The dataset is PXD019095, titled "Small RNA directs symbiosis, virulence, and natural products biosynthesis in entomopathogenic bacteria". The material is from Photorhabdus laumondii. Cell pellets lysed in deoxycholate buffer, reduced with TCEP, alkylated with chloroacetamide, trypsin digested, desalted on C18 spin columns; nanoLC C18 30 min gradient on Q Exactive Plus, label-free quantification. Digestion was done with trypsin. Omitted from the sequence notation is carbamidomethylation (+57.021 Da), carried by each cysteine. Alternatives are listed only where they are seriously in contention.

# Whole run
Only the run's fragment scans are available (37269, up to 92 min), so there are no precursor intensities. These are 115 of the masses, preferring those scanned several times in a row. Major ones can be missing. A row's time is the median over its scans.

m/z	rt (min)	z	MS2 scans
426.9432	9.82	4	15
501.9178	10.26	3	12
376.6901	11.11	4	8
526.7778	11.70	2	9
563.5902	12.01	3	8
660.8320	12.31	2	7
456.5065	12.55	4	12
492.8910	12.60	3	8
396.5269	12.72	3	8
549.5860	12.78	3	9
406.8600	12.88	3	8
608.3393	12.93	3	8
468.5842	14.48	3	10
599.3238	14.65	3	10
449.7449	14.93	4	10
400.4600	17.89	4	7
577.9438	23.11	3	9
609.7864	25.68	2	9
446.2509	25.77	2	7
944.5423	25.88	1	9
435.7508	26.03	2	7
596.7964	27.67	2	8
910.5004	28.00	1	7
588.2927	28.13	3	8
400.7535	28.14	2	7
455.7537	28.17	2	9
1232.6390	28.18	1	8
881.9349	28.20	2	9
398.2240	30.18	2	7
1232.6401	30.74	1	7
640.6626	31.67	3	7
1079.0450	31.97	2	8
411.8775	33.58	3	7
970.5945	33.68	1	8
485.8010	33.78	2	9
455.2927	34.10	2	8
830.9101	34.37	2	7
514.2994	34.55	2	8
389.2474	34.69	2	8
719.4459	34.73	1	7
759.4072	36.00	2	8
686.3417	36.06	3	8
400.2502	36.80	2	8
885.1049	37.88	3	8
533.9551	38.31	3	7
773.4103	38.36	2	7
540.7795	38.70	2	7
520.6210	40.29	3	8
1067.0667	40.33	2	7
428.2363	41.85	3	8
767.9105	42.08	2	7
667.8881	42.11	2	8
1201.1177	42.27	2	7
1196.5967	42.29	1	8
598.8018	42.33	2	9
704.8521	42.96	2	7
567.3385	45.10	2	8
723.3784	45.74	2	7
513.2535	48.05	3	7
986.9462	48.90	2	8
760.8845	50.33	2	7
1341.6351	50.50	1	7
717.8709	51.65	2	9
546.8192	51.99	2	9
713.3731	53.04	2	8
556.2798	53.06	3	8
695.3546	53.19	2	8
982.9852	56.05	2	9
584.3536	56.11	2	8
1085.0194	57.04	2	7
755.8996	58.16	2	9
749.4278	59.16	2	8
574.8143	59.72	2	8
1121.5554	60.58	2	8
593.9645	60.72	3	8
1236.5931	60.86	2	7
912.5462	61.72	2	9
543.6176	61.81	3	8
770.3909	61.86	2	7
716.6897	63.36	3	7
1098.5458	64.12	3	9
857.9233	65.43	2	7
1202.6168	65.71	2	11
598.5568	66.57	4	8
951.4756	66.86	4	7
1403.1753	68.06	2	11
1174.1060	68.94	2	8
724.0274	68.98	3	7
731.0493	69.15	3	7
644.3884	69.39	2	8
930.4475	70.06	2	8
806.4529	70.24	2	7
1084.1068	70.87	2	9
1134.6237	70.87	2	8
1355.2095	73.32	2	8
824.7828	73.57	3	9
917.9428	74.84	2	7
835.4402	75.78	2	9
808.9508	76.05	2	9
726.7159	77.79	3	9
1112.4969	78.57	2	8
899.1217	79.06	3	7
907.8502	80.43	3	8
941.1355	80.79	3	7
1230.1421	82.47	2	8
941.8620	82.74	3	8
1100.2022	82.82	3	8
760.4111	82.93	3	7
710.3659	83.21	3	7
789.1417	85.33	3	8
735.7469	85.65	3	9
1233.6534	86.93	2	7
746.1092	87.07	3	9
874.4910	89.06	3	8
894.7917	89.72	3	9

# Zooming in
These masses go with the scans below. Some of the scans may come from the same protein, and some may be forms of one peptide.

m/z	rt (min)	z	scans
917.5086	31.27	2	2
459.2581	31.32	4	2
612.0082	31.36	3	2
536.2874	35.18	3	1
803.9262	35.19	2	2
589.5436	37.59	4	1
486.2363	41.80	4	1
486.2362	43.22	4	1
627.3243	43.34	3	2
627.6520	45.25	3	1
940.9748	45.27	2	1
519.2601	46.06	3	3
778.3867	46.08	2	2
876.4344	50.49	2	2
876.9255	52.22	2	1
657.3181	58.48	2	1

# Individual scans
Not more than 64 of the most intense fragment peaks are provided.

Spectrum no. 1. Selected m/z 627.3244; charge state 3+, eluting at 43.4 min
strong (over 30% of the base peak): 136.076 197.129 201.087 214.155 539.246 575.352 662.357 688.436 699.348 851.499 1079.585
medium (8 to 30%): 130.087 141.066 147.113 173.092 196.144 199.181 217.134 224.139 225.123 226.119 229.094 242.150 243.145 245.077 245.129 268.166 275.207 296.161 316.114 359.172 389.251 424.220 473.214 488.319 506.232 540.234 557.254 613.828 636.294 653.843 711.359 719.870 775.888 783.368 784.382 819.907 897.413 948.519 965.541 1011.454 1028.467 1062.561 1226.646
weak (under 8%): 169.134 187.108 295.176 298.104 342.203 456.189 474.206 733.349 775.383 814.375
Top candidate: QLAEDPFNNYLSVNKK [confident]
Source protein: 30S ribosomal protein S1 (rpsA, A0A6L9JGS6)
Interpreted peaks:
y1	147.113
y2	275.207
y3	389.251
y4	488.319
y5	575.352
y6	688.436
y7	851.499
y8	965.541
y9	1079.585
y10	1226.646
y10++	613.828
y11++	662.357
y12++	719.870
y14++	819.907
b2	242.150
b5	557.254
y1-NH3	130.087
y8-NH3	948.519
y9-NH3	1062.561
y11-NH3++	653.843
y12-NH3++	711.359
y13-H2O++	775.383
b2-H2O	224.139
b2-NH3	225.123
b3-H2O	295.176
b3-NH3	296.161
b4-H2O	424.220
b5-H2O	539.246
b5-NH3	540.234
b6-H2O	636.294
b7-H2O	783.368
b8-H2O	897.413
b9-H2O	1011.454
a2	214.155
internal AE-CO	173.092
internal SV	187.108
internal AE	201.087
internal PF-CO	217.134
internal NN	229.094
internal NK	243.145
internal ED	245.077
internal PF	245.129
internal AED-H2O	298.104
internal AED	316.114
internal PFN	359.172
internal PFNN	473.214
Imm-Y	136.076
y13-H2O++ 13C	775.888
b7-H2O 13C	784.382

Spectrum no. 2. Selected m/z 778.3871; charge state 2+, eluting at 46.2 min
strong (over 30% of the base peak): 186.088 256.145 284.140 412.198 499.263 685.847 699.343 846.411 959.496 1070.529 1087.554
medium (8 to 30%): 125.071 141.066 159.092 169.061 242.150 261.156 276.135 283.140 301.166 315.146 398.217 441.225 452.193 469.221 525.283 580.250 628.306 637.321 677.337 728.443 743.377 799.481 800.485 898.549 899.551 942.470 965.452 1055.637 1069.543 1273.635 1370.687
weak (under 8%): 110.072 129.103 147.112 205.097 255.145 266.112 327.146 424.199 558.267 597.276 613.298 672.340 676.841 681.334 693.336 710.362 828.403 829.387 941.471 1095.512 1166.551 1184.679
Top candidate: ANPWQLFAETHNK [confident]
Source protein: 30S ribosomal protein S1 (rpsA, A0A6L9JGS6)
Interpreted peaks:
y1	147.112
y2	261.156
y3	398.217
y4	499.263
y5	628.306
y6	699.343
y7	846.411
y8	959.496
y9	1087.554
y10	1273.635
y10++	637.321
y11	1370.687
y11++	685.847
b2	186.088
b3	283.140
b4	469.221
b5	597.276
b6	710.362
y1-H2O	129.103
y6-H2O	681.334
y7-H2O	828.403
y7-NH3	829.387
y8-NH3	942.470
y9-H2O	1069.543
y9-NH3	1070.529
y11-H2O++	676.841
y11-NH3++	677.337
b2-NH3	169.061
b3-NH3	266.112
b4-NH3	452.193
b5-NH3	580.250
b6-NH3	693.336
a3	255.145
a4	441.225
internal PW-CO	256.145
internal PW	284.140
internal WQ	315.146
internal PWQ	412.198
internal PWQL	525.283
Imm-H	110.072
Imm-W	159.092
Likely co-fragmented peptide: AAVEEGVVAGGGVALVR (2+, m/z 777.44): b3 242.150, y8 728.443, y9 799.481, y10 898.549

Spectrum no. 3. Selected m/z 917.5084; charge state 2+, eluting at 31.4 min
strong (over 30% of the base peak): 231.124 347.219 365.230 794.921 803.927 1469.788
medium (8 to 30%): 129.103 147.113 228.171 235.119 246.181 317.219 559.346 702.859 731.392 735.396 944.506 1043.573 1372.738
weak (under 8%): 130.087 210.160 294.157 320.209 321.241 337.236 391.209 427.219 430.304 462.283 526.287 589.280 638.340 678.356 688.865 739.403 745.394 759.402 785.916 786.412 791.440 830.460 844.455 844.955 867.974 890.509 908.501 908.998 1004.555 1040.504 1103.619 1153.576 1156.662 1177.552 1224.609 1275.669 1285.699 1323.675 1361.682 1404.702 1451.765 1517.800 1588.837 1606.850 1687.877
Top candidate: VKHPSEIVNVGDEIAVK [confident]
Source protein: 30S ribosomal protein S1 (rpsA, A0A6L9JGS6)
Interpreted peaks:
y1	147.113
y2	246.181
y3	317.219
y4	430.304
y5	559.346
y7	731.392
y8	830.460
y9	944.506
y10	1043.573
y11	1156.662
y12	1285.699
y13	1372.738
y14	1469.788
y14++	735.396
y15	1606.850
y15++	803.927
y16++	867.974
b2	228.171
b3	365.230
b4	462.283
b6	678.356
b7	791.440
b8	890.509
b9	1004.555
b10	1103.619
b12	1275.669
b12++	638.340
b13	1404.702
b13++	702.859
b14	1517.800
b14++	759.402
b15	1588.837
b15++	794.921
b16++	844.455
y1-H2O	129.103
y1-NH3	130.087
y14-H2O	1451.765
b2-H2O	210.160
b3-H2O	347.219
b15-H2O++	785.916
b15-NH3++	786.412
a3	337.236
prec-H2O++	908.501
prec-NH3++	908.998
internal HP	235.119
internal PSEI	427.219
internal PSEIV	526.287
b16++ 13C	844.955

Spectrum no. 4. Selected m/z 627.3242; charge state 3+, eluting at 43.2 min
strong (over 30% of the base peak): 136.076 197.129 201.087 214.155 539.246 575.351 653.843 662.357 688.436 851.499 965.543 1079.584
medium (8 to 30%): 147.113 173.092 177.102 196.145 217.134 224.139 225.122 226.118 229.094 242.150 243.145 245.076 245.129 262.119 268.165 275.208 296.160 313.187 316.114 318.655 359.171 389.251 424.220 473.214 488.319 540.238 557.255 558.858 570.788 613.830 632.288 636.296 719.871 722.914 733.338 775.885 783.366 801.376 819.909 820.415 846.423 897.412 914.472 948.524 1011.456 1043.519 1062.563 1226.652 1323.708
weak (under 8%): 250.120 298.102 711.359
The same precursor as scan 1 and at about the same time. Shared peaks include scan 1's y7, y8, y9, y10, y10++, y11++, y12++ and y14++.
Top candidate: QLAEDPFNNYLSVNKK [confident]
Source protein: 30S ribosomal protein S1 (rpsA, A0A6L9JGS6)
Interpreted peaks:
y1	147.113
y2	275.208
y3	389.251
y4	488.319
y5	575.351
y6	688.436
y7	851.499
y8	965.543
y9	1079.584
y10	1226.652
y10++	613.830
y11	1323.708
y11++	662.357
y12++	719.871
y14++	819.909
b2	242.150
b3	313.187
b5	557.255
b7	801.376
y8-NH3	948.524
y9-NH3	1062.563
y11-NH3++	653.843
y12-NH3++	711.359
y13-NH3++	775.885
b2-H2O	224.139
b2-NH3	225.122
b3-NH3	296.160
b4-H2O	424.220
b5-H2O	539.246
b6-H2O	636.296
b7-H2O	783.366
b8-H2O	897.412
b9-H2O	1011.456
a2	214.155
internal AE-CO	173.092
internal AE	201.087
internal PF-CO	217.134
internal NN	229.094
internal NK	243.145
internal ED	245.076
internal PF	245.129
internal AED-H2O	298.102
internal AED	316.114
internal PFN	359.171
internal PFNN	473.214
Imm-Y	136.076
y14++ 13C	820.415
Likely co-fragmented peptide: GFGFITPEDGSK (2+, m/z 627.80): b3 262.119, y6 632.288, y7 733.338, y8 846.423

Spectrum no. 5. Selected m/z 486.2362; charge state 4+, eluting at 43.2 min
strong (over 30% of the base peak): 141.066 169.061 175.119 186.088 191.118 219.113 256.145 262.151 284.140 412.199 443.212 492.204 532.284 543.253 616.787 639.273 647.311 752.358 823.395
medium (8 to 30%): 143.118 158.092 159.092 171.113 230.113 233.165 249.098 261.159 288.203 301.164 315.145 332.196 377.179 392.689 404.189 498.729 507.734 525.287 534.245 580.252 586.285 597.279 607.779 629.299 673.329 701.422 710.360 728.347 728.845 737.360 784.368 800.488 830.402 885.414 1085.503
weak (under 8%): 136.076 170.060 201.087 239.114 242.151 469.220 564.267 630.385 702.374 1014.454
Relative to scan 2, the neutral mass is about 386.16 Da heavier. Shared peaks include that scan's b2, b4, b5 and b6. Shifted by that mass: that scan's y2 to 647.311 (y5 here), y3 to 784.368 (y6 here), y4 to 885.414 (y7 here), y5 to 1014.454 (y8 here), y6 to 1085.503 (y9 here).
Top candidate: ANPWQLFAETHN(+0.98)KNDR [confident]
Source protein: 30S ribosomal protein S1 (rpsA, A0A6L9JGS6)
Interpreted peaks:
y1	175.119
y3	404.189
y4	532.284
y5	647.311
y6	784.368
y6++	392.689
y7	885.414
y7++	443.212
y8	1014.454
y8++	507.734
y9	1085.503
y9++	543.253
y10++	616.787
y11++	673.329
y12++	737.360
y13++	830.402
y14+++	586.285
b2	186.088
b4	469.220
b5	597.279
b6	710.360
y5-H2O	629.299
y8-H2O++	498.729
y9-H2O++	534.245
y10-H2O++	607.779
y12-H2O++	728.347
y12-NH3++	728.845
b2-NH3	169.061
b5-NH3	580.252
a2	158.092
internal FA-CO	191.118
internal AE	201.087
internal FA	219.113
internal LF-CO	233.165
internal TH	239.114
internal QL	242.151
internal PW-CO	256.145
internal LF	261.159
internal PW	284.140
internal WQ	315.145
internal LFA	332.196
internal PWQ	412.199
internal PWQL	525.287
Imm-W	159.092

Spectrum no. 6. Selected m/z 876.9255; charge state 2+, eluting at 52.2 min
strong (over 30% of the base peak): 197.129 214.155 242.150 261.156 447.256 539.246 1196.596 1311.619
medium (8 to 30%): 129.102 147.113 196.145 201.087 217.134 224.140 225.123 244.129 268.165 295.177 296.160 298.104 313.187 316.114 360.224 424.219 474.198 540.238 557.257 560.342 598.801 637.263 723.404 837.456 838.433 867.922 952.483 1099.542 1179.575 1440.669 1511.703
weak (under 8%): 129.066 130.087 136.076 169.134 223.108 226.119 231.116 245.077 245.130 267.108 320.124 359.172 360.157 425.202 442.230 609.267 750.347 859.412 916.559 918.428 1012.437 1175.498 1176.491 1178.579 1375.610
Relative to scan 4, this peptide measures about 127.11 Da lighter. The peaks in common include that scan's b2, b3, b5 and y1. Shifted by that mass, divided by the ion's charge: scan 4's y8 to 838.433 (y7 here), y10 to 1099.542 (y9 here), y11 to 1196.596 (y10 here), y11++ to 598.801 (y10++ here).
Top candidate: QLAEDPFNN(+0.98)YLSVNK [leaning]; QLAEDPFN(+0.98)NYLSVNK [doubtful]
Source protein: 30S ribosomal protein S1 (rpsA, A0A6L9JGS6)
Interpreted peaks for the leading candidate:
y1	147.113
y2	261.156
y3	360.224
y4	447.256
y5	560.342
y6	723.404
y7	838.433
y9	1099.542
y10	1196.596
y10++	598.801
y11	1311.619
y12	1440.669
y13	1511.703
b2	242.150
b3	313.187
b4	442.230
b5	557.257
y1-H2O	129.102
y1-NH3	130.087
y2-NH3	244.129
y10-H2O	1178.579
y10-NH3	1179.575
b2-H2O	224.140
b2-NH3	225.123
b3-H2O	295.177
b3-NH3	296.160
b4-H2O	424.219
b4-NH3	425.202
b5-H2O	539.246
b9-H2O	1012.437
b10-H2O	1175.498
b10-NH3	1176.491
b12-H2O	1375.610
a2	214.155
prec-H2O++	867.922
internal AE	201.087
internal PF-CO	217.134
internal ED	245.077
internal PF	245.130
internal AED-H2O	298.104
internal AED	316.114
internal PFN	359.172
internal DPF	360.157
internal DPFN	474.198
internal PFNN(+0.98)Y	637.263
internal PFNN(+0.98)YL	750.347
Imm-Y	136.076

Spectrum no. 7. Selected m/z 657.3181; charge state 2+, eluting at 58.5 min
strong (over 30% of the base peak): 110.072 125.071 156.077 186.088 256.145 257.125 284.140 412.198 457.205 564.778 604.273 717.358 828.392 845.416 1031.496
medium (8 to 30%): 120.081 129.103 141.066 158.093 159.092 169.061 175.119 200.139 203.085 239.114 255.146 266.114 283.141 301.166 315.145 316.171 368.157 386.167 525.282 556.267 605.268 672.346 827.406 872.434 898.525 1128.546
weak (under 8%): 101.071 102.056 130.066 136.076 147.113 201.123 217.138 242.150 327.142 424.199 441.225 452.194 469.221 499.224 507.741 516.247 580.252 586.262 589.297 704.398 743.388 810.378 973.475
Relative to scan 2, this peptide measures about 242.14 Da lighter. The peaks in common include that scan's b2, b3 and b4. Shifted by that mass: that scan's y3 to 156.077 (y1 here), y4 to 257.125 (y2 here), y5 to 386.167 (y3 here), y6 to 457.205 (y4 here), y7 to 604.273 (y5 here).
Top candidate: ANPWQLFAETH [confident]
Source protein: 30S ribosomal protein S1 (rpsA, A0A6L9JGS6)
Interpreted peaks:
y1	156.077
y2	257.125
y3	386.167
y4	457.205
y5	604.273
y6	717.358
y7	845.416
y8	1031.496
y8++	516.247
y9	1128.546
y9++	564.778
b2	186.088
b3	283.141
b4	469.221
y2-H2O	239.114
y3-H2O	368.157
y5-H2O	586.262
y7-H2O	827.406
y7-NH3	828.392
y8-NH3++	507.741
y9-NH3++	556.267
b2-NH3	169.061
b3-NH3	266.114
b4-NH3	452.194
b5-NH3	580.252
a2	158.093
a3	255.146
a4	441.225
internal QL	242.150
internal PW-CO	256.145
internal PW	284.140
internal WQ	315.145
internal PWQ	412.198
internal PWQL	525.282
internal PWQLF	672.346
internal PWQLFA	743.388
Imm-Q	101.071
Imm-E	102.056
Imm-H	110.072
Imm-F	120.081
Imm-W	159.092
y5 13C	605.268

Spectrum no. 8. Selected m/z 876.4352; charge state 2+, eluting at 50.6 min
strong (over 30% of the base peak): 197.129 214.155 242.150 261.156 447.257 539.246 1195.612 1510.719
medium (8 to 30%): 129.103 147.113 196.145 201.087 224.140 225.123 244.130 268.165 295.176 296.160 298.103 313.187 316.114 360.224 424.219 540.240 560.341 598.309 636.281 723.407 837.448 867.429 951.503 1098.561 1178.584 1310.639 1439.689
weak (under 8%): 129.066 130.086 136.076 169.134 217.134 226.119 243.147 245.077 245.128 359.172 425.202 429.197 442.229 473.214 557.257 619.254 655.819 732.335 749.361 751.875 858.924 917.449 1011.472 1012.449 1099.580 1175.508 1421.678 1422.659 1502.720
Compared with scan 4, the neutral mass is about 128.09 Da lighter. Shared peaks include that scan's b2, b3, b5 and y1. Shifted by that mass: scan 4's y3 to 261.156 (y2 here), y4 to 360.224 (y3 here), y5 to 447.257 (y4 here), y6 to 560.341 (y5 here), y7 to 723.407 (y6 here).
Top candidate: QLAEDPFNNYLSVNK [confident]
Source protein: 30S ribosomal protein S1 (rpsA, A0A6L9JGS6)
Interpreted peaks:
y1	147.113
y2	261.156
y3	360.224
y4	447.257
y5	560.341
y6	723.407
y7	837.448
y9	1098.561
y10	1195.612
y10++	598.309
y11	1310.639
y11++	655.819
y12	1439.689
y13	1510.719
b2	242.150
b3	313.187
b4	442.229
b5	557.257
y1-H2O	129.103
y1-NH3	130.086
y2-H2O	243.147
y2-NH3	244.130
y10-NH3	1178.584
y12-H2O	1421.678
y12-NH3	1422.659
b2-H2O	224.140
b2-NH3	225.123
b3-H2O	295.176
b3-NH3	296.160
b4-H2O	424.219
b4-NH3	425.202
b5-H2O	539.246
b10-NH3	1175.508
a2	214.155
prec-H2O++	867.429
internal AE	201.087
internal PF-CO	217.134
internal ED	245.077
internal PF	245.128
internal AED-H2O	298.103
internal AED	316.114
internal PFN	359.172
internal LAED	429.197
internal PFNN	473.214
internal PFNNY	636.281
internal PFNNYL	749.361
Imm-Y	136.076
b5-H2O 13C	540.240
y9 13C	1099.580

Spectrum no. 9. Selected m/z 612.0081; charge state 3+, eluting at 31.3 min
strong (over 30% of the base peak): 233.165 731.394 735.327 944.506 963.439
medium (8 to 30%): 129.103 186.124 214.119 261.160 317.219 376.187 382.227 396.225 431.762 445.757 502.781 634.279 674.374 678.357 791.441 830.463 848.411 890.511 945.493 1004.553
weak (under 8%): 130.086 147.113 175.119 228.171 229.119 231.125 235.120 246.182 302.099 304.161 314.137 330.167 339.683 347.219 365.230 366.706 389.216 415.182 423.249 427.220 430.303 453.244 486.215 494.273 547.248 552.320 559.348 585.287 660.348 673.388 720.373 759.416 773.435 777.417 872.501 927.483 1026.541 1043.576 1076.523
The same neutral mass as scan 3, in a different charge state and at about the same time. Shared peaks include scan 3's y2, y3, y4, y5, y7, y8, y9 and y10.
Top candidate: VKHPSEIVNVGDEIAVK [confident]
Source protein: 30S ribosomal protein S1 (rpsA, A0A6L9JGS6)
Interpreted peaks:
y1	147.113
y2	246.182
y3	317.219
y4	430.303
y5	559.348
y6	674.374
y7	731.394
y8	830.463
y9	944.506
y10	1043.576
b2	228.171
b3	365.230
b6	678.357
b6++	339.683
b7	791.441
b7++	396.225
b8	890.511
b8++	445.757
b9	1004.553
b9++	502.781
b10++	552.320
y1-H2O	129.103
y1-NH3	130.086
y9-NH3	927.483
y10-NH3	1026.541
b3-H2O	347.219
b6-H2O	660.348
b7-H2O	773.435
b8-H2O	872.501
b9-NH3++	494.273
internal VN-CO	186.124
internal VN	214.119
internal HP	235.120
internal GDE	302.099
internal PSE	314.137
internal SEI	330.167
internal GDEI	415.182
internal PSEI	427.220
Likely co-fragmented peptide: FIDLTSNEER (2+, m/z 612.30): y1 175.119, b2 261.160, y2 304.161, b3 376.187, y4 547.248, y5 634.279, y6 735.327, y7 848.411, y8 963.439, y9 1076.523

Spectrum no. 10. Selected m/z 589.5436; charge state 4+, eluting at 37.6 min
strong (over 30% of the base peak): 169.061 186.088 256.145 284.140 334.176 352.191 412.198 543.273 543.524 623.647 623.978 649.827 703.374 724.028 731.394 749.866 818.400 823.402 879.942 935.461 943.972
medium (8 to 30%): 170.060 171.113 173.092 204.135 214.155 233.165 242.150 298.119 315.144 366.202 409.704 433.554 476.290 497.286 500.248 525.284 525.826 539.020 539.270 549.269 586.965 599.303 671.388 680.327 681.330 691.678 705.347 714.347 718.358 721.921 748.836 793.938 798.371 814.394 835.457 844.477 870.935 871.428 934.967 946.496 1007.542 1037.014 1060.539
Compared with scan 5, this peptide measures about 413.23 Da heavier. The peaks in common include scan 5's b2. Shifted by that mass, divided by the ion's charge: scan 5's y5 to 1060.539 (y9 here), y6++ to 599.303 (y10++ here), y7++ to 649.827 (y11++ here), y8++ to 714.347 (y12++ here), y9++ to 749.866 (y13++ here).
Top candidate: ANPWQLFAETHNKN(+0.98)DRVEGK [confident]
Source protein: 30S ribosomal protein S1 (rpsA, A0A6L9JGS6)
Interpreted peaks:
y2	204.135
y6	703.374
y6++	352.191
y7	818.400
y7++	409.704
y8	946.496
y9	1060.539
y10++	599.303
y11++	649.827
y11+++	433.554
y12++	714.347
y13++	749.866
y13+++	500.248
y14++	823.402
y14+++	549.269
y15++	879.942
y15+++	586.965
y16++	943.972
y17++	1037.014
y17+++	691.678
y18+++	724.028
y18++++	543.273
b2	186.088
y14-H2O++	814.394
y15-H2O++	870.935
y15-NH3++	871.428
y16-H2O++	934.967
y16-NH3++	935.461
b2-NH3	169.061
internal QL-CO	214.155
internal QL	242.150
internal PW-CO	256.145
internal PW	284.140
internal WQ	315.144
internal PWQ	412.198
internal PWQL	525.284
y18++++ 13C	543.524

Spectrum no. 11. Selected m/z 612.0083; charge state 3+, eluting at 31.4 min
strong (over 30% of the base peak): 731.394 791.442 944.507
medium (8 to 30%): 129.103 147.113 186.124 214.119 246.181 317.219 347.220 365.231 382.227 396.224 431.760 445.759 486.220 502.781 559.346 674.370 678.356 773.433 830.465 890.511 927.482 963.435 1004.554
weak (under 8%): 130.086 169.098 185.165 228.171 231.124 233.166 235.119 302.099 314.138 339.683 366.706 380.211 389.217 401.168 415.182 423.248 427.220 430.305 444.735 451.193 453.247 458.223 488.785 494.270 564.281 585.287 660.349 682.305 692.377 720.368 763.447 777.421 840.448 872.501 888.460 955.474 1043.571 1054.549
The same precursor as scan 9 and at about the same time. Recurring here: that scan's y3, y4, y5, y6, y7, y8, y9 and y10.
Top candidate: VKHPSEIVNVGDEIAVK [confident]
Source protein: 30S ribosomal protein S1 (rpsA, A0A6L9JGS6)
Interpreted peaks:
y1	147.113
y2	246.181
y3	317.219
y4	430.305
y5	559.346
y6	674.370
y7	731.394
y8	830.465
y9	944.507
y10	1043.571
b2	228.171
b3	365.231
b6	678.356
b6++	339.683
b7	791.442
b7++	396.224
b8	890.511
b8++	445.759
b9	1004.554
b9++	502.781
y1-H2O	129.103
y1-NH3	130.086
y9-NH3	927.482
b3-H2O	347.220
b6-H2O	660.349
b7-H2O	773.433
b8-H2O	872.501
b9-NH3++	494.270
a7	763.447
internal VN-CO	186.124
internal VN	214.119
internal HP	235.119
internal GDE	302.099
internal PSE	314.138
internal VGDE	401.168
internal GDEI	415.182
internal PSEI	427.220
internal HPSE	451.193

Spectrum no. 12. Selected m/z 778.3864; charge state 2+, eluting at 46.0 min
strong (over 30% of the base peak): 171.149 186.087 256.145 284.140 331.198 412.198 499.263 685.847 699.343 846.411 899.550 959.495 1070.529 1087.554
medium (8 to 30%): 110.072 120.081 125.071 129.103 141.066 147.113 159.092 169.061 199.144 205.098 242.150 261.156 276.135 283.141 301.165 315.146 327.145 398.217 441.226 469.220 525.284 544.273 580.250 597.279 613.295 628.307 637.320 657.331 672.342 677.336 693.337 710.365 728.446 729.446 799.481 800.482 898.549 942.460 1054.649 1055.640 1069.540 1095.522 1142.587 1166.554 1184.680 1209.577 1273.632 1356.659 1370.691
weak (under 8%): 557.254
The same precursor as scan 2 and at about the same time. Recurring here: scan 2's y6, y7, y8, y9, y10, y10++, y11 and y11++.
Top candidate: ANPWQLFAETHNK [confident]
Source protein: 30S ribosomal protein S1 (rpsA, A0A6L9JGS6)
Interpreted peaks:
y1	147.113
y2	261.156
y3	398.217
y4	499.263
y5	628.307
y6	699.343
y7	846.411
y8	959.495
y9	1087.554
y10	1273.632
y10++	637.320
y11	1370.691
y11++	685.847
b2	186.087
b3	283.141
b4	469.220
b5	597.279
b6	710.365
y1-H2O	129.103
y8-NH3	942.460
y9-H2O	1069.540
y9-NH3	1070.529
y11-NH3++	677.336
b2-NH3	169.061
b5-NH3	580.250
b6-NH3	693.337
a4	441.226
internal PW-CO	256.145
internal PW	284.140
internal WQ	315.146
internal PWQ	412.198
internal PWQL	525.284
internal PWQLF	672.342
Imm-H	110.072
Imm-F	120.081
Imm-W	159.092
Likely co-fragmented peptide: AAVEEGVVAGGGVALVR (2+, m/z 777.44): b3 242.150, b6 557.254, y8 728.446, y9 799.481, y10 898.549, y12 1054.649

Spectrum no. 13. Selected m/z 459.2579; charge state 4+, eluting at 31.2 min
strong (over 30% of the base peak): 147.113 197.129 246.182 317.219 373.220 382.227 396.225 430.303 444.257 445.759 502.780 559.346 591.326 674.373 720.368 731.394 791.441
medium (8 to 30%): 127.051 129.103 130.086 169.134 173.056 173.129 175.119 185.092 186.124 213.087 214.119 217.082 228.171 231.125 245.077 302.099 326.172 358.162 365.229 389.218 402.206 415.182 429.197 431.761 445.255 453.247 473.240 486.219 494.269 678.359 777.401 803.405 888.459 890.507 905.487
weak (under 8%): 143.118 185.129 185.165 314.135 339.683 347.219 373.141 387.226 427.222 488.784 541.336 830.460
Same neutral mass as scan 9, at another charge and at about the same time. Shared peaks include that scan's y1, y2, y3, y4, y5, y6, y7 and y8.
Top candidate: VKHPSEIVNVGDEIAVK [confident]
Source protein: 30S ribosomal protein S1 (rpsA, A0A6L9JGS6)
Interpreted peaks:
y1	147.113
y2	246.182
y3	317.219
y4	430.303
y5	559.346
y6	674.373
y7	731.394
y8	830.460
b2	228.171
b3	365.229
b6	678.359
b6++	339.683
b7	791.441
b7++	396.225
b8	890.507
b8++	445.759
b9++	502.780
y1-H2O	129.103
y1-NH3	130.086
y5-H2O	541.336
b3-H2O	347.219
b4-NH3	445.255
b9-NH3++	494.269
internal GD	173.056
internal PS	185.092
internal IA	185.129
internal VN-CO	186.124
internal VN	214.119
internal SE	217.082
internal DE	245.077
internal GDE	302.099
internal PSE	314.135
internal DEI	358.162
internal GDEI	415.182
internal PSEI	427.222
internal DEIA	429.197

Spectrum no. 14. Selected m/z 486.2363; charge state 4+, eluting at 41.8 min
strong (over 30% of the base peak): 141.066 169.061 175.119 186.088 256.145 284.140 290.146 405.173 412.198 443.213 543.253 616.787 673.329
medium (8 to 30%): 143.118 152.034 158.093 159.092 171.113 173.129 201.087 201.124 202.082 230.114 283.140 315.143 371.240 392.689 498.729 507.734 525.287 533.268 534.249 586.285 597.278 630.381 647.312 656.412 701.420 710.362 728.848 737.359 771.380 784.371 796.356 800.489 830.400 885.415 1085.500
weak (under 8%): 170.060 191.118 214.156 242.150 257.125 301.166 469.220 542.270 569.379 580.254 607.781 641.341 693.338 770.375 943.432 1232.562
The same precursor as scan 5. A modification may sit on another residue here, which would move the fragments between the two sites. Shared peaks include scan 5's y8++, y9, y9++, y10++, y11++, y12++, y13++ and y14+++.
Top candidate: ANPWQLFAETHNKN(+0.98)DR [confident]
Source protein: 30S ribosomal protein S1 (rpsA, A0A6L9JGS6)
Interpreted peaks:
y1	175.119
y2	290.146
y3	405.173
y4	533.268
y5	647.312
y6	784.371
y6++	392.689
y7	885.415
y7++	443.213
y8++	507.734
y9	1085.500
y9++	543.253
y10	1232.562
y10++	616.787
y11++	673.329
y12++	737.359
y13++	830.400
y14+++	586.285
b2	186.088
b3	283.140
b4	469.220
b5	597.278
b6	710.362
y8-H2O++	498.729
y9-H2O++	534.249
y10-H2O++	607.781
y12-NH3++	728.848
b2-NH3	169.061
b5-NH3	580.254
b6-NH3	693.338
a2	158.093
internal AE	201.087
internal QL-CO	214.156
internal QL	242.150
internal PW-CO	256.145
internal PW	284.140
internal WQ	315.143
internal PWQ	412.198
internal PWQL	525.287
Imm-W	159.092

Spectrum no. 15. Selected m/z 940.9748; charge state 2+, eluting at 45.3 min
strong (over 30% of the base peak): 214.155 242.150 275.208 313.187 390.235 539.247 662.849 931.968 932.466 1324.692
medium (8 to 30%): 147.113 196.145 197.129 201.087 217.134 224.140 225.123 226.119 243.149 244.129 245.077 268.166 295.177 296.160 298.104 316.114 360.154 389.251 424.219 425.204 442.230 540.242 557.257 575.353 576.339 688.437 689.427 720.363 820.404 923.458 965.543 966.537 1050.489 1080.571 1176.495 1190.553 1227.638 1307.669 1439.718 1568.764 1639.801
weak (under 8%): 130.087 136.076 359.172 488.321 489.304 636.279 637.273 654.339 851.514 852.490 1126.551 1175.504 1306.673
Relative to scan 1, this peptide measures about 0.98 Da heavier. Shared peaks include that scan's b5, y1, y2, y3, y4, y5, y6 and y8. Shifted by that mass, divided by the ion's charge: scan 1's y9 to 1080.571, y10 to 1227.638, y11++ to 662.849, y12++ to 720.363, y14++ to 820.404.
Top candidate: QLAEDPFN(+0.98)NYLSVNKK [tentative]; QLAEDPFNNYLSVN(+0.98)KK [doubtful]; QLAEDPFNN(+0.98)YLSVNKK [doubtful]
Source protein: 30S ribosomal protein S1 (rpsA, A0A6L9JGS6)
Interpreted peaks for the leading candidate:
y1	147.113
y2	275.208
y3	389.251
y4	488.321
y5	575.353
y6	688.437
y8	965.543
y9	1080.571
y10	1227.638
y11	1324.692
y11++	662.849
y12	1439.718
y12++	720.363
y13	1568.764
y14	1639.801
y14++	820.404
b2	242.150
b3	313.187
b4	442.230
b5	557.257
y1-NH3	130.087
y11-H2O	1306.673
y11-NH3	1307.669
y11-NH3++	654.339
b2-H2O	224.140
b2-NH3	225.123
b3-H2O	295.177
b3-NH3	296.160
b4-H2O	424.219
b4-NH3	425.204
b5-H2O	539.247
b10-H2O	1175.504
b10-NH3	1176.495
a2	214.155
prec-H2O++	931.968
prec-NH3++	932.466
internal AE	201.087
internal NK	243.149
internal ED	245.077
internal AED-H2O	298.104
internal AED	316.114
internal DPF	360.154
Imm-Y	136.076
b5-H2O 13C	540.242
y8 13C	966.537

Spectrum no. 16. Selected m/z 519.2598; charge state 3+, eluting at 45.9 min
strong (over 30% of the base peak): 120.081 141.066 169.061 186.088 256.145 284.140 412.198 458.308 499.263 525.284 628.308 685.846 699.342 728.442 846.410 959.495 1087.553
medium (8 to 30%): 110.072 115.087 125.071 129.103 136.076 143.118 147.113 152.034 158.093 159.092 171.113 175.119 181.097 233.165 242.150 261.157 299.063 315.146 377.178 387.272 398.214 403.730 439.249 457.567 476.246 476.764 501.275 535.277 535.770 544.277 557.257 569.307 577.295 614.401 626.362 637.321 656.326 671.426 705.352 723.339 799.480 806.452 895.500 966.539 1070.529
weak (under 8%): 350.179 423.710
Same neutral mass as scan 12, at another charge and at about the same time. The peaks in common include that scan's y4, y5, y6, y7, y8, y9, y10++ and y11++.
Top candidate: ANPWQLFAETHNK [confident]
Source protein: 30S ribosomal protein S1 (rpsA, A0A6L9JGS6)
Interpreted peaks:
y1	147.113
y2	261.157
y3	398.214
y4	499.263
y5	628.308
y6	699.342
y6++	350.179
y7	846.410
y7++	423.710
y8	959.495
y9	1087.553
y9++	544.277
y10++	637.321
y11++	685.846
y11+++	457.567
b2	186.088
y1-H2O	129.103
y9-NH3	1070.529
y9-H2O++	535.277
y9-NH3++	535.770
b2-NH3	169.061
a2	158.093
internal QL	242.150
internal PW-CO	256.145
internal PW	284.140
internal WQ	315.146
internal PWQ	412.198
internal PWQL	525.284
Imm-H	110.072
Imm-F	120.081
Imm-W	159.092

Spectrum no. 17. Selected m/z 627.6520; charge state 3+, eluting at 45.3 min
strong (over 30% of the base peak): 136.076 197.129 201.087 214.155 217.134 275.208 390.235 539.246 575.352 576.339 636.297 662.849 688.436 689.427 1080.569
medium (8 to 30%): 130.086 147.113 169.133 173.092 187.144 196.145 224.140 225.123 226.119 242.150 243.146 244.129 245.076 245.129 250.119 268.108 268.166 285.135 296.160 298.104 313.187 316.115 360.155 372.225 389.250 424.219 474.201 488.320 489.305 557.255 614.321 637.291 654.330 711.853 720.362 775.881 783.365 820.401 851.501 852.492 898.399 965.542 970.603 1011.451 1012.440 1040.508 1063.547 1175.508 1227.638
Relative to scan 1, this peptide measures about 0.98 Da heavier. Recurring here: scan 1's y1, y2, y3, y4, y5, y6, y7 and y8. Shifted by that mass, divided by the ion's charge: that scan's y9 to 1080.569, y10 to 1227.638, y10++ to 614.321, y11++ to 662.849, y12++ to 720.362.
Top candidate: QLAEDPFN(+0.98)NYLSVNKK [fairly confident]; QLAEDPFNNYLSVN(+0.98)KK [doubtful]; QLAEDPFNN(+0.98)YLSVNKK [doubtful]
Source protein: 30S ribosomal protein S1 (rpsA, A0A6L9JGS6)
Interpreted peaks for the leading candidate:
y1	147.113
y2	275.208
y3	389.250
y4	488.320
y5	575.352
y6	688.436
y7	851.501
y8	965.542
y9	1080.569
y10	1227.638
y10++	614.321
y11++	662.849
y12++	720.362
y14++	820.401
b2	242.150
b3	313.187
b5	557.255
y1-NH3	130.086
y3-NH3	372.225
y9-NH3	1063.547
y12-NH3++	711.853
y13-H2O++	775.881
b2-H2O	224.140
b2-NH3	225.123
b3-NH3	296.160
b4-H2O	424.219
b5-H2O	539.246
b6-H2O	636.297
b7-H2O	783.365
b8-H2O	898.399
b9-H2O	1012.440
b10-H2O	1175.508
a2	214.155
internal AE-CO	173.092
internal AE	201.087
internal PF-CO	217.134
internal NK	243.146
internal ED	245.076
internal PF	245.129
internal AED-H2O	298.104
internal AED	316.115
internal DPF	360.155
internal PFN(+0.98)N	474.201
Imm-Y	136.076
b6-H2O 13C	637.291

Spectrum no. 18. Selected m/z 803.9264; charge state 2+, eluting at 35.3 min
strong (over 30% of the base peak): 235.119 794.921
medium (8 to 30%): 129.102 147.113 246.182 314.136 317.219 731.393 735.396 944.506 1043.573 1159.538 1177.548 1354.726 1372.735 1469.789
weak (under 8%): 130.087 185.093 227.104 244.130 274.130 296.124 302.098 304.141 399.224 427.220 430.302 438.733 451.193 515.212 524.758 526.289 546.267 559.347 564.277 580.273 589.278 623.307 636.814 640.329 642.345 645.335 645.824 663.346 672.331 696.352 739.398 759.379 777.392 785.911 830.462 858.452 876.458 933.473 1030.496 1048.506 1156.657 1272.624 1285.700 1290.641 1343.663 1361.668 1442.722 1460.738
Compared with scan 3, this peptide measures about 227.16 Da lighter. Shared peaks include that scan's y8, y9, y10, y11, y12, y13, y14 and y14++. Moved by the same mass: that scan's b4 to 235.119 (b2 here), b6 to 451.193 (b4 here), b7 to 564.277 (b5 here), b8 to 663.346 (b6 here), b9 to 777.392 (b7 here).
Top candidate: HPSEIVNVGDEIAVK [confident]
Source protein: 30S ribosomal protein S1 (rpsA, A0A6L9JGS6)
Interpreted peaks:
y1	147.113
y2	246.182
y3	317.219
y4	430.302
y5	559.347
y7	731.393
y8	830.462
y9	944.506
y10	1043.573
y11	1156.657
y12	1285.700
y13	1372.735
y14	1469.789
y14++	735.396
b2	235.119
b4	451.193
b5	564.277
b6	663.346
b7	777.392
b8	876.458
b8++	438.733
b9	933.473
b10	1048.506
b10++	524.758
b11	1177.548
b11++	589.278
b12	1290.641
b12++	645.824
b13	1361.668
b14	1460.738
y1-H2O	129.102
y1-NH3	130.087
y13-H2O	1354.726
b3-H2O	304.141
b5-H2O	546.267
b6-H2O	645.335
b7-H2O	759.379
b8-H2O	858.452
b10-H2O	1030.496
b11-H2O	1159.538
b11-H2O++	580.273
b12-H2O	1272.624
b12-H2O++	636.814
b13-H2O	1343.663
b13-H2O++	672.331
b14-H2O	1442.722
prec-H2O++	794.921
internal PS	185.093
internal PSE-H2O	296.124
internal GDE	302.098
internal PSE	314.136
internal PSEI	427.220
internal PSEIV	526.289
internal PSEIVN	640.329

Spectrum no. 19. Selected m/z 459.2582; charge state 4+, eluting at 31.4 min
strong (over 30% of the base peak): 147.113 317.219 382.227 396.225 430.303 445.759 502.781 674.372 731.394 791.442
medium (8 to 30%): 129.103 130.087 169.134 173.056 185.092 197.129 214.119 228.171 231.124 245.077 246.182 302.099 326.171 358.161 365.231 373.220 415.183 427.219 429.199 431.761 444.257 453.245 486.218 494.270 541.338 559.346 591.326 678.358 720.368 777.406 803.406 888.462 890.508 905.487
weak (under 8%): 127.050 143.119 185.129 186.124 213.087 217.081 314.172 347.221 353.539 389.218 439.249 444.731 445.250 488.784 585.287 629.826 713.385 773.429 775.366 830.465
The same neutral mass as scan 11, at another charge and at about the same time. Shared peaks include scan 11's y1, y2, y3, y4, y5, y6, y7 and y8.
Top candidate: VKHPSEIVNVGDEIAVK [confident]
Source protein: 30S ribosomal protein S1 (rpsA, A0A6L9JGS6)
Interpreted peaks:
y1	147.113
y2	246.182
y3	317.219
y4	430.303
y5	559.346
y6	674.372
y7	731.394
y8	830.465
b2	228.171
b3	365.231
b6	678.358
b7	791.442
b7++	396.225
b8	890.508
b8++	445.759
b9++	502.781
y1-H2O	129.103
y1-NH3	130.087
y5-H2O	541.338
y7-H2O	713.385
b3-H2O	347.221
b7-H2O	773.429
b9-NH3++	494.270
b12-NH3++	629.826
internal GD	173.056
internal PS	185.092
internal IA	185.129
internal VN-CO	186.124
internal VN	214.119
internal SE	217.081
internal DE	245.077
internal GDE	302.099
internal EIA	314.172
internal DEI	358.161
internal GDEI	415.183
internal PSEI	427.219
internal DEIA	429.199

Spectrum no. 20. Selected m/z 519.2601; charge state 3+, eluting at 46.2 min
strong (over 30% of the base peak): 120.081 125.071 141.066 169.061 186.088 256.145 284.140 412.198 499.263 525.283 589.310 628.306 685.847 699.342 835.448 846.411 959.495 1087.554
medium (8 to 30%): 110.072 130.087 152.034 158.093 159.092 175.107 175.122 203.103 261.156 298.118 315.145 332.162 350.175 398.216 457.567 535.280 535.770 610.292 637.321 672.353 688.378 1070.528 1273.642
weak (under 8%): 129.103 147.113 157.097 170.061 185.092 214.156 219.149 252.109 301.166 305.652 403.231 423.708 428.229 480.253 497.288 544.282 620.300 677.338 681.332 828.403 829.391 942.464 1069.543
The same neutral mass as scan 12, at another charge and at about the same time. Recurring here: scan 12's y5, y6, y7, y8, y9, y10, y10++ and y11++.
Top candidate: ANPWQLFAETHNK [confident]
Source protein: 30S ribosomal protein S1 (rpsA, A0A6L9JGS6)
Interpreted peaks:
y1	147.113
y2	261.156
y3	398.216
y4	499.263
y5	628.306
y6	699.342
y6++	350.175
y7	846.411
y7++	423.708
y8	959.495
y8++	480.253
y9	1087.554
y9++	544.282
y10	1273.642
y10++	637.321
y11++	685.847
y11+++	457.567
b2	186.088
y1-H2O	129.103
y1-NH3	130.087
y5-H2O	610.292
y5-H2O++	305.652
y6-H2O	681.332
y7-H2O	828.403
y7-NH3	829.391
y8-NH3	942.464
y9-H2O	1069.543
y9-NH3	1070.528
y9-H2O++	535.280
y9-NH3++	535.770
y11-NH3++	677.338
b2-NH3	169.061
a2	158.093
internal HN	252.109
internal PW-CO	256.145
internal PW	284.140
internal WQ	315.145
internal PWQ	412.198
internal WQL	428.229
internal PWQL	525.283
internal PWQLF	672.353
Imm-H	110.072
Imm-F	120.081
Imm-W	159.092
b2-NH3 13C	170.061

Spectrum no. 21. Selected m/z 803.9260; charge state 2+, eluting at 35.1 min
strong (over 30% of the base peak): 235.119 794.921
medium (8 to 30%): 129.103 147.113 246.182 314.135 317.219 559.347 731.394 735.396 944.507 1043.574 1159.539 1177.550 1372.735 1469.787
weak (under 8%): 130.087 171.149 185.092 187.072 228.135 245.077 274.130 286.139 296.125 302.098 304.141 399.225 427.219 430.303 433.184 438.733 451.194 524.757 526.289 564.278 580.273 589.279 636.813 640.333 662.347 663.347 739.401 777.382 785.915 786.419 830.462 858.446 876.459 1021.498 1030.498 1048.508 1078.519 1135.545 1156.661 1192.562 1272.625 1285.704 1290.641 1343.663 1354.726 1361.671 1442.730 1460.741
The same precursor as scan 18 and at about the same time. Recurring here: scan 18's y8, y9, y10, y11, y12, y13, y14 and y14++.
Top candidate: HPSEIVNVGDEIAVK [confident]
Source protein: 30S ribosomal protein S1 (rpsA, A0A6L9JGS6)
Interpreted peaks:
y1	147.113
y2	246.182
y3	317.219
y4	430.303
y5	559.347
y7	731.394
y8	830.462
y9	944.507
y10	1043.574
y11	1156.661
y12	1285.704
y13	1372.735
y14	1469.787
y14++	735.396
b2	235.119
b4	451.194
b5	564.278
b6	663.347
b8	876.459
b8++	438.733
b10	1048.508
b10++	524.757
b11	1177.550
b11++	589.279
b12	1290.641
b13	1361.671
b14	1460.741
y1-H2O	129.103
y1-NH3	130.087
y13-H2O	1354.726
b3-H2O	304.141
b4-H2O	433.184
b8-H2O	858.446
b10-H2O	1030.498
b11-H2O	1159.539
b11-H2O++	580.273
b12-H2O	1272.625
b12-H2O++	636.813
b13-H2O	1343.663
b14-H2O	1442.730
prec-H2O++	794.921
internal PS	185.092
internal DE	245.077
internal PSE-H2O	296.125
internal GDE	302.098
internal PSE	314.135
internal PSEI	427.219
internal PSEIV	526.289
internal PSEIVN	640.333

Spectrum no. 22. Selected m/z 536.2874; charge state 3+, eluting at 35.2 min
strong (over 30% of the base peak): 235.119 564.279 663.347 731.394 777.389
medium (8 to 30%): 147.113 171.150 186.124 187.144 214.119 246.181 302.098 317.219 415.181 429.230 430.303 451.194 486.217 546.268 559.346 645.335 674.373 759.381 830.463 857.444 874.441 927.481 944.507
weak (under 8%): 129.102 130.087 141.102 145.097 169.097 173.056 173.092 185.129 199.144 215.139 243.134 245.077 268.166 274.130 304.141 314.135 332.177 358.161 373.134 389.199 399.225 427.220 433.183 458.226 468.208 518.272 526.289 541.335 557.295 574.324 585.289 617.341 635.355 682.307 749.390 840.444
The same neutral mass as scan 18, in a different charge state and at about the same time. Recurring here: scan 18's y1, y2, y3, y4, y5, y7, y8 and y9.
Top candidate: HPSEIVNVGDEIAVK [confident]
Source protein: 30S ribosomal protein S1 (rpsA, A0A6L9JGS6)
Interpreted peaks:
y1	147.113
y2	246.181
y3	317.219
y4	430.303
y5	559.346
y6	674.373
y7	731.394
y8	830.463
y9	944.507
b2	235.119
b4	451.194
b5	564.279
b6	663.347
b6++	332.177
b7	777.389
b7++	389.199
y1-H2O	129.102
y1-NH3	130.087
y5-H2O	541.335
y9-NH3	927.481
b3-H2O	304.141
b4-H2O	433.183
b5-H2O	546.268
b6-H2O	645.335
b7-H2O	759.381
a6	635.355
a7	749.390
internal GD	173.056
internal IA	185.129
internal VN-CO	186.124
internal VN	214.119
internal EI-CO	215.139
internal EI	243.134
internal DE	245.077
internal GDE	302.098
internal PSE	314.135
internal DEI	358.161
internal GDEI	415.181
internal PSEI	427.220
internal SEIV	429.230
internal PSEIV	526.289

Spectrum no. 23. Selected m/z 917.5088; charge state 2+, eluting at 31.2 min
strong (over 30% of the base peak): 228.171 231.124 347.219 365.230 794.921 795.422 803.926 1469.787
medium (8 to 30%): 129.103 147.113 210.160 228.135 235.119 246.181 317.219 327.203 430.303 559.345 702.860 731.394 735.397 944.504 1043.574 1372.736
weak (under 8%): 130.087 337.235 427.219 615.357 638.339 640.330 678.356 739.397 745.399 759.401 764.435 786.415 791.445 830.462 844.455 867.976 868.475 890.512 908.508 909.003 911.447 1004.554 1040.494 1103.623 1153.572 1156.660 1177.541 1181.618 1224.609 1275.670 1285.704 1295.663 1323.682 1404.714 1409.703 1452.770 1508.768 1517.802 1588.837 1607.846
The same neutral mass as scan 11, in a different charge state and at about the same time. The peaks in common include that scan's y2, y3, y4, y5, y7, y8, y9 and y10.
Top candidate: VKHPSEIVNVGDEIAVK [confident]
Source protein: 30S ribosomal protein S1 (rpsA, A0A6L9JGS6)
Interpreted peaks:
y1	147.113
y2	246.181
y3	317.219
y4	430.303
y5	559.345
y7	731.394
y8	830.462
y9	944.504
y10	1043.574
y11	1156.660
y12	1285.704
y13	1372.736
y14	1469.787
y14++	735.397
y15++	803.926
y16++	867.976
b2	228.171
b3	365.230
b6	678.356
b7	791.445
b8	890.512
b9	1004.554
b10	1103.623
b12	1275.670
b12++	638.339
b13	1404.714
b13++	702.860
b14	1517.802
b14++	759.401
b15	1588.837
b15++	794.921
b16++	844.455
y1-H2O	129.103
y1-NH3	130.087
y14-NH3	1452.770
b2-H2O	210.160
b3-H2O	347.219
b15-NH3++	786.415
a3	337.235
prec-H2O++	908.508
prec-NH3++	909.003
internal HP	235.119
internal IVN	327.203
internal PSEI	427.219
internal PSEIVN	640.330
b15++ 13C	795.422
y16++ 13C	868.475

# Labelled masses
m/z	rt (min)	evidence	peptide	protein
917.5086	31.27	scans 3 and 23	VKHPSEIVNVGDEIAVK	rpsA
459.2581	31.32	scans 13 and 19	VKHPSEIVNVGDEIAVK	rpsA
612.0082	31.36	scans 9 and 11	VKHPSEIVNVGDEIAVK	rpsA
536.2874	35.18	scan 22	HPSEIVNVGDEIAVK	rpsA
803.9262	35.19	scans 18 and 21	HPSEIVNVGDEIAVK	rpsA
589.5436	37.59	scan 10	ANPWQLFAETHNKN(+0.98)DRVEGK	rpsA
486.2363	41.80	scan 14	ANPWQLFAETHNKN(+0.98)DR	rpsA
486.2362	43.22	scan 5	ANPWQLFAETHN(+0.98)KNDR	rpsA
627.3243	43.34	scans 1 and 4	QLAEDPFNNYLSVNKK	rpsA
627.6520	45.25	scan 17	QLAEDPFN(+0.98)NYLSVNKK (site uncertain)	rpsA
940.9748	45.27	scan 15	QLAEDPFN(+0.98)NYLSVNKK (site uncertain)	rpsA
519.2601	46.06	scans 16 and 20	ANPWQLFAETHNK	rpsA
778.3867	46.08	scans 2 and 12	ANPWQLFAETHNK	rpsA
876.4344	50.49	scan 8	QLAEDPFNNYLSVNK	rpsA
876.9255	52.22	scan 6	QLAEDPFNN(+0.98)YLSVNK (site uncertain)	rpsA
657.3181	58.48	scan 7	ANPWQLFAETH	rpsA

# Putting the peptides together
- Scans 1, 2, 3, 4, 5, 6, 7, 8, 9, 10, 11, 12, 13, 14, 15, 16, 17, 18, 19, 20, 21, 22 and 23: 8 peptides of 30S ribosomal protein S1 (rpsA, A0A6L9JGS6). These scans cover residues 228-244, 351-370 and 435-450 of its 557 residues.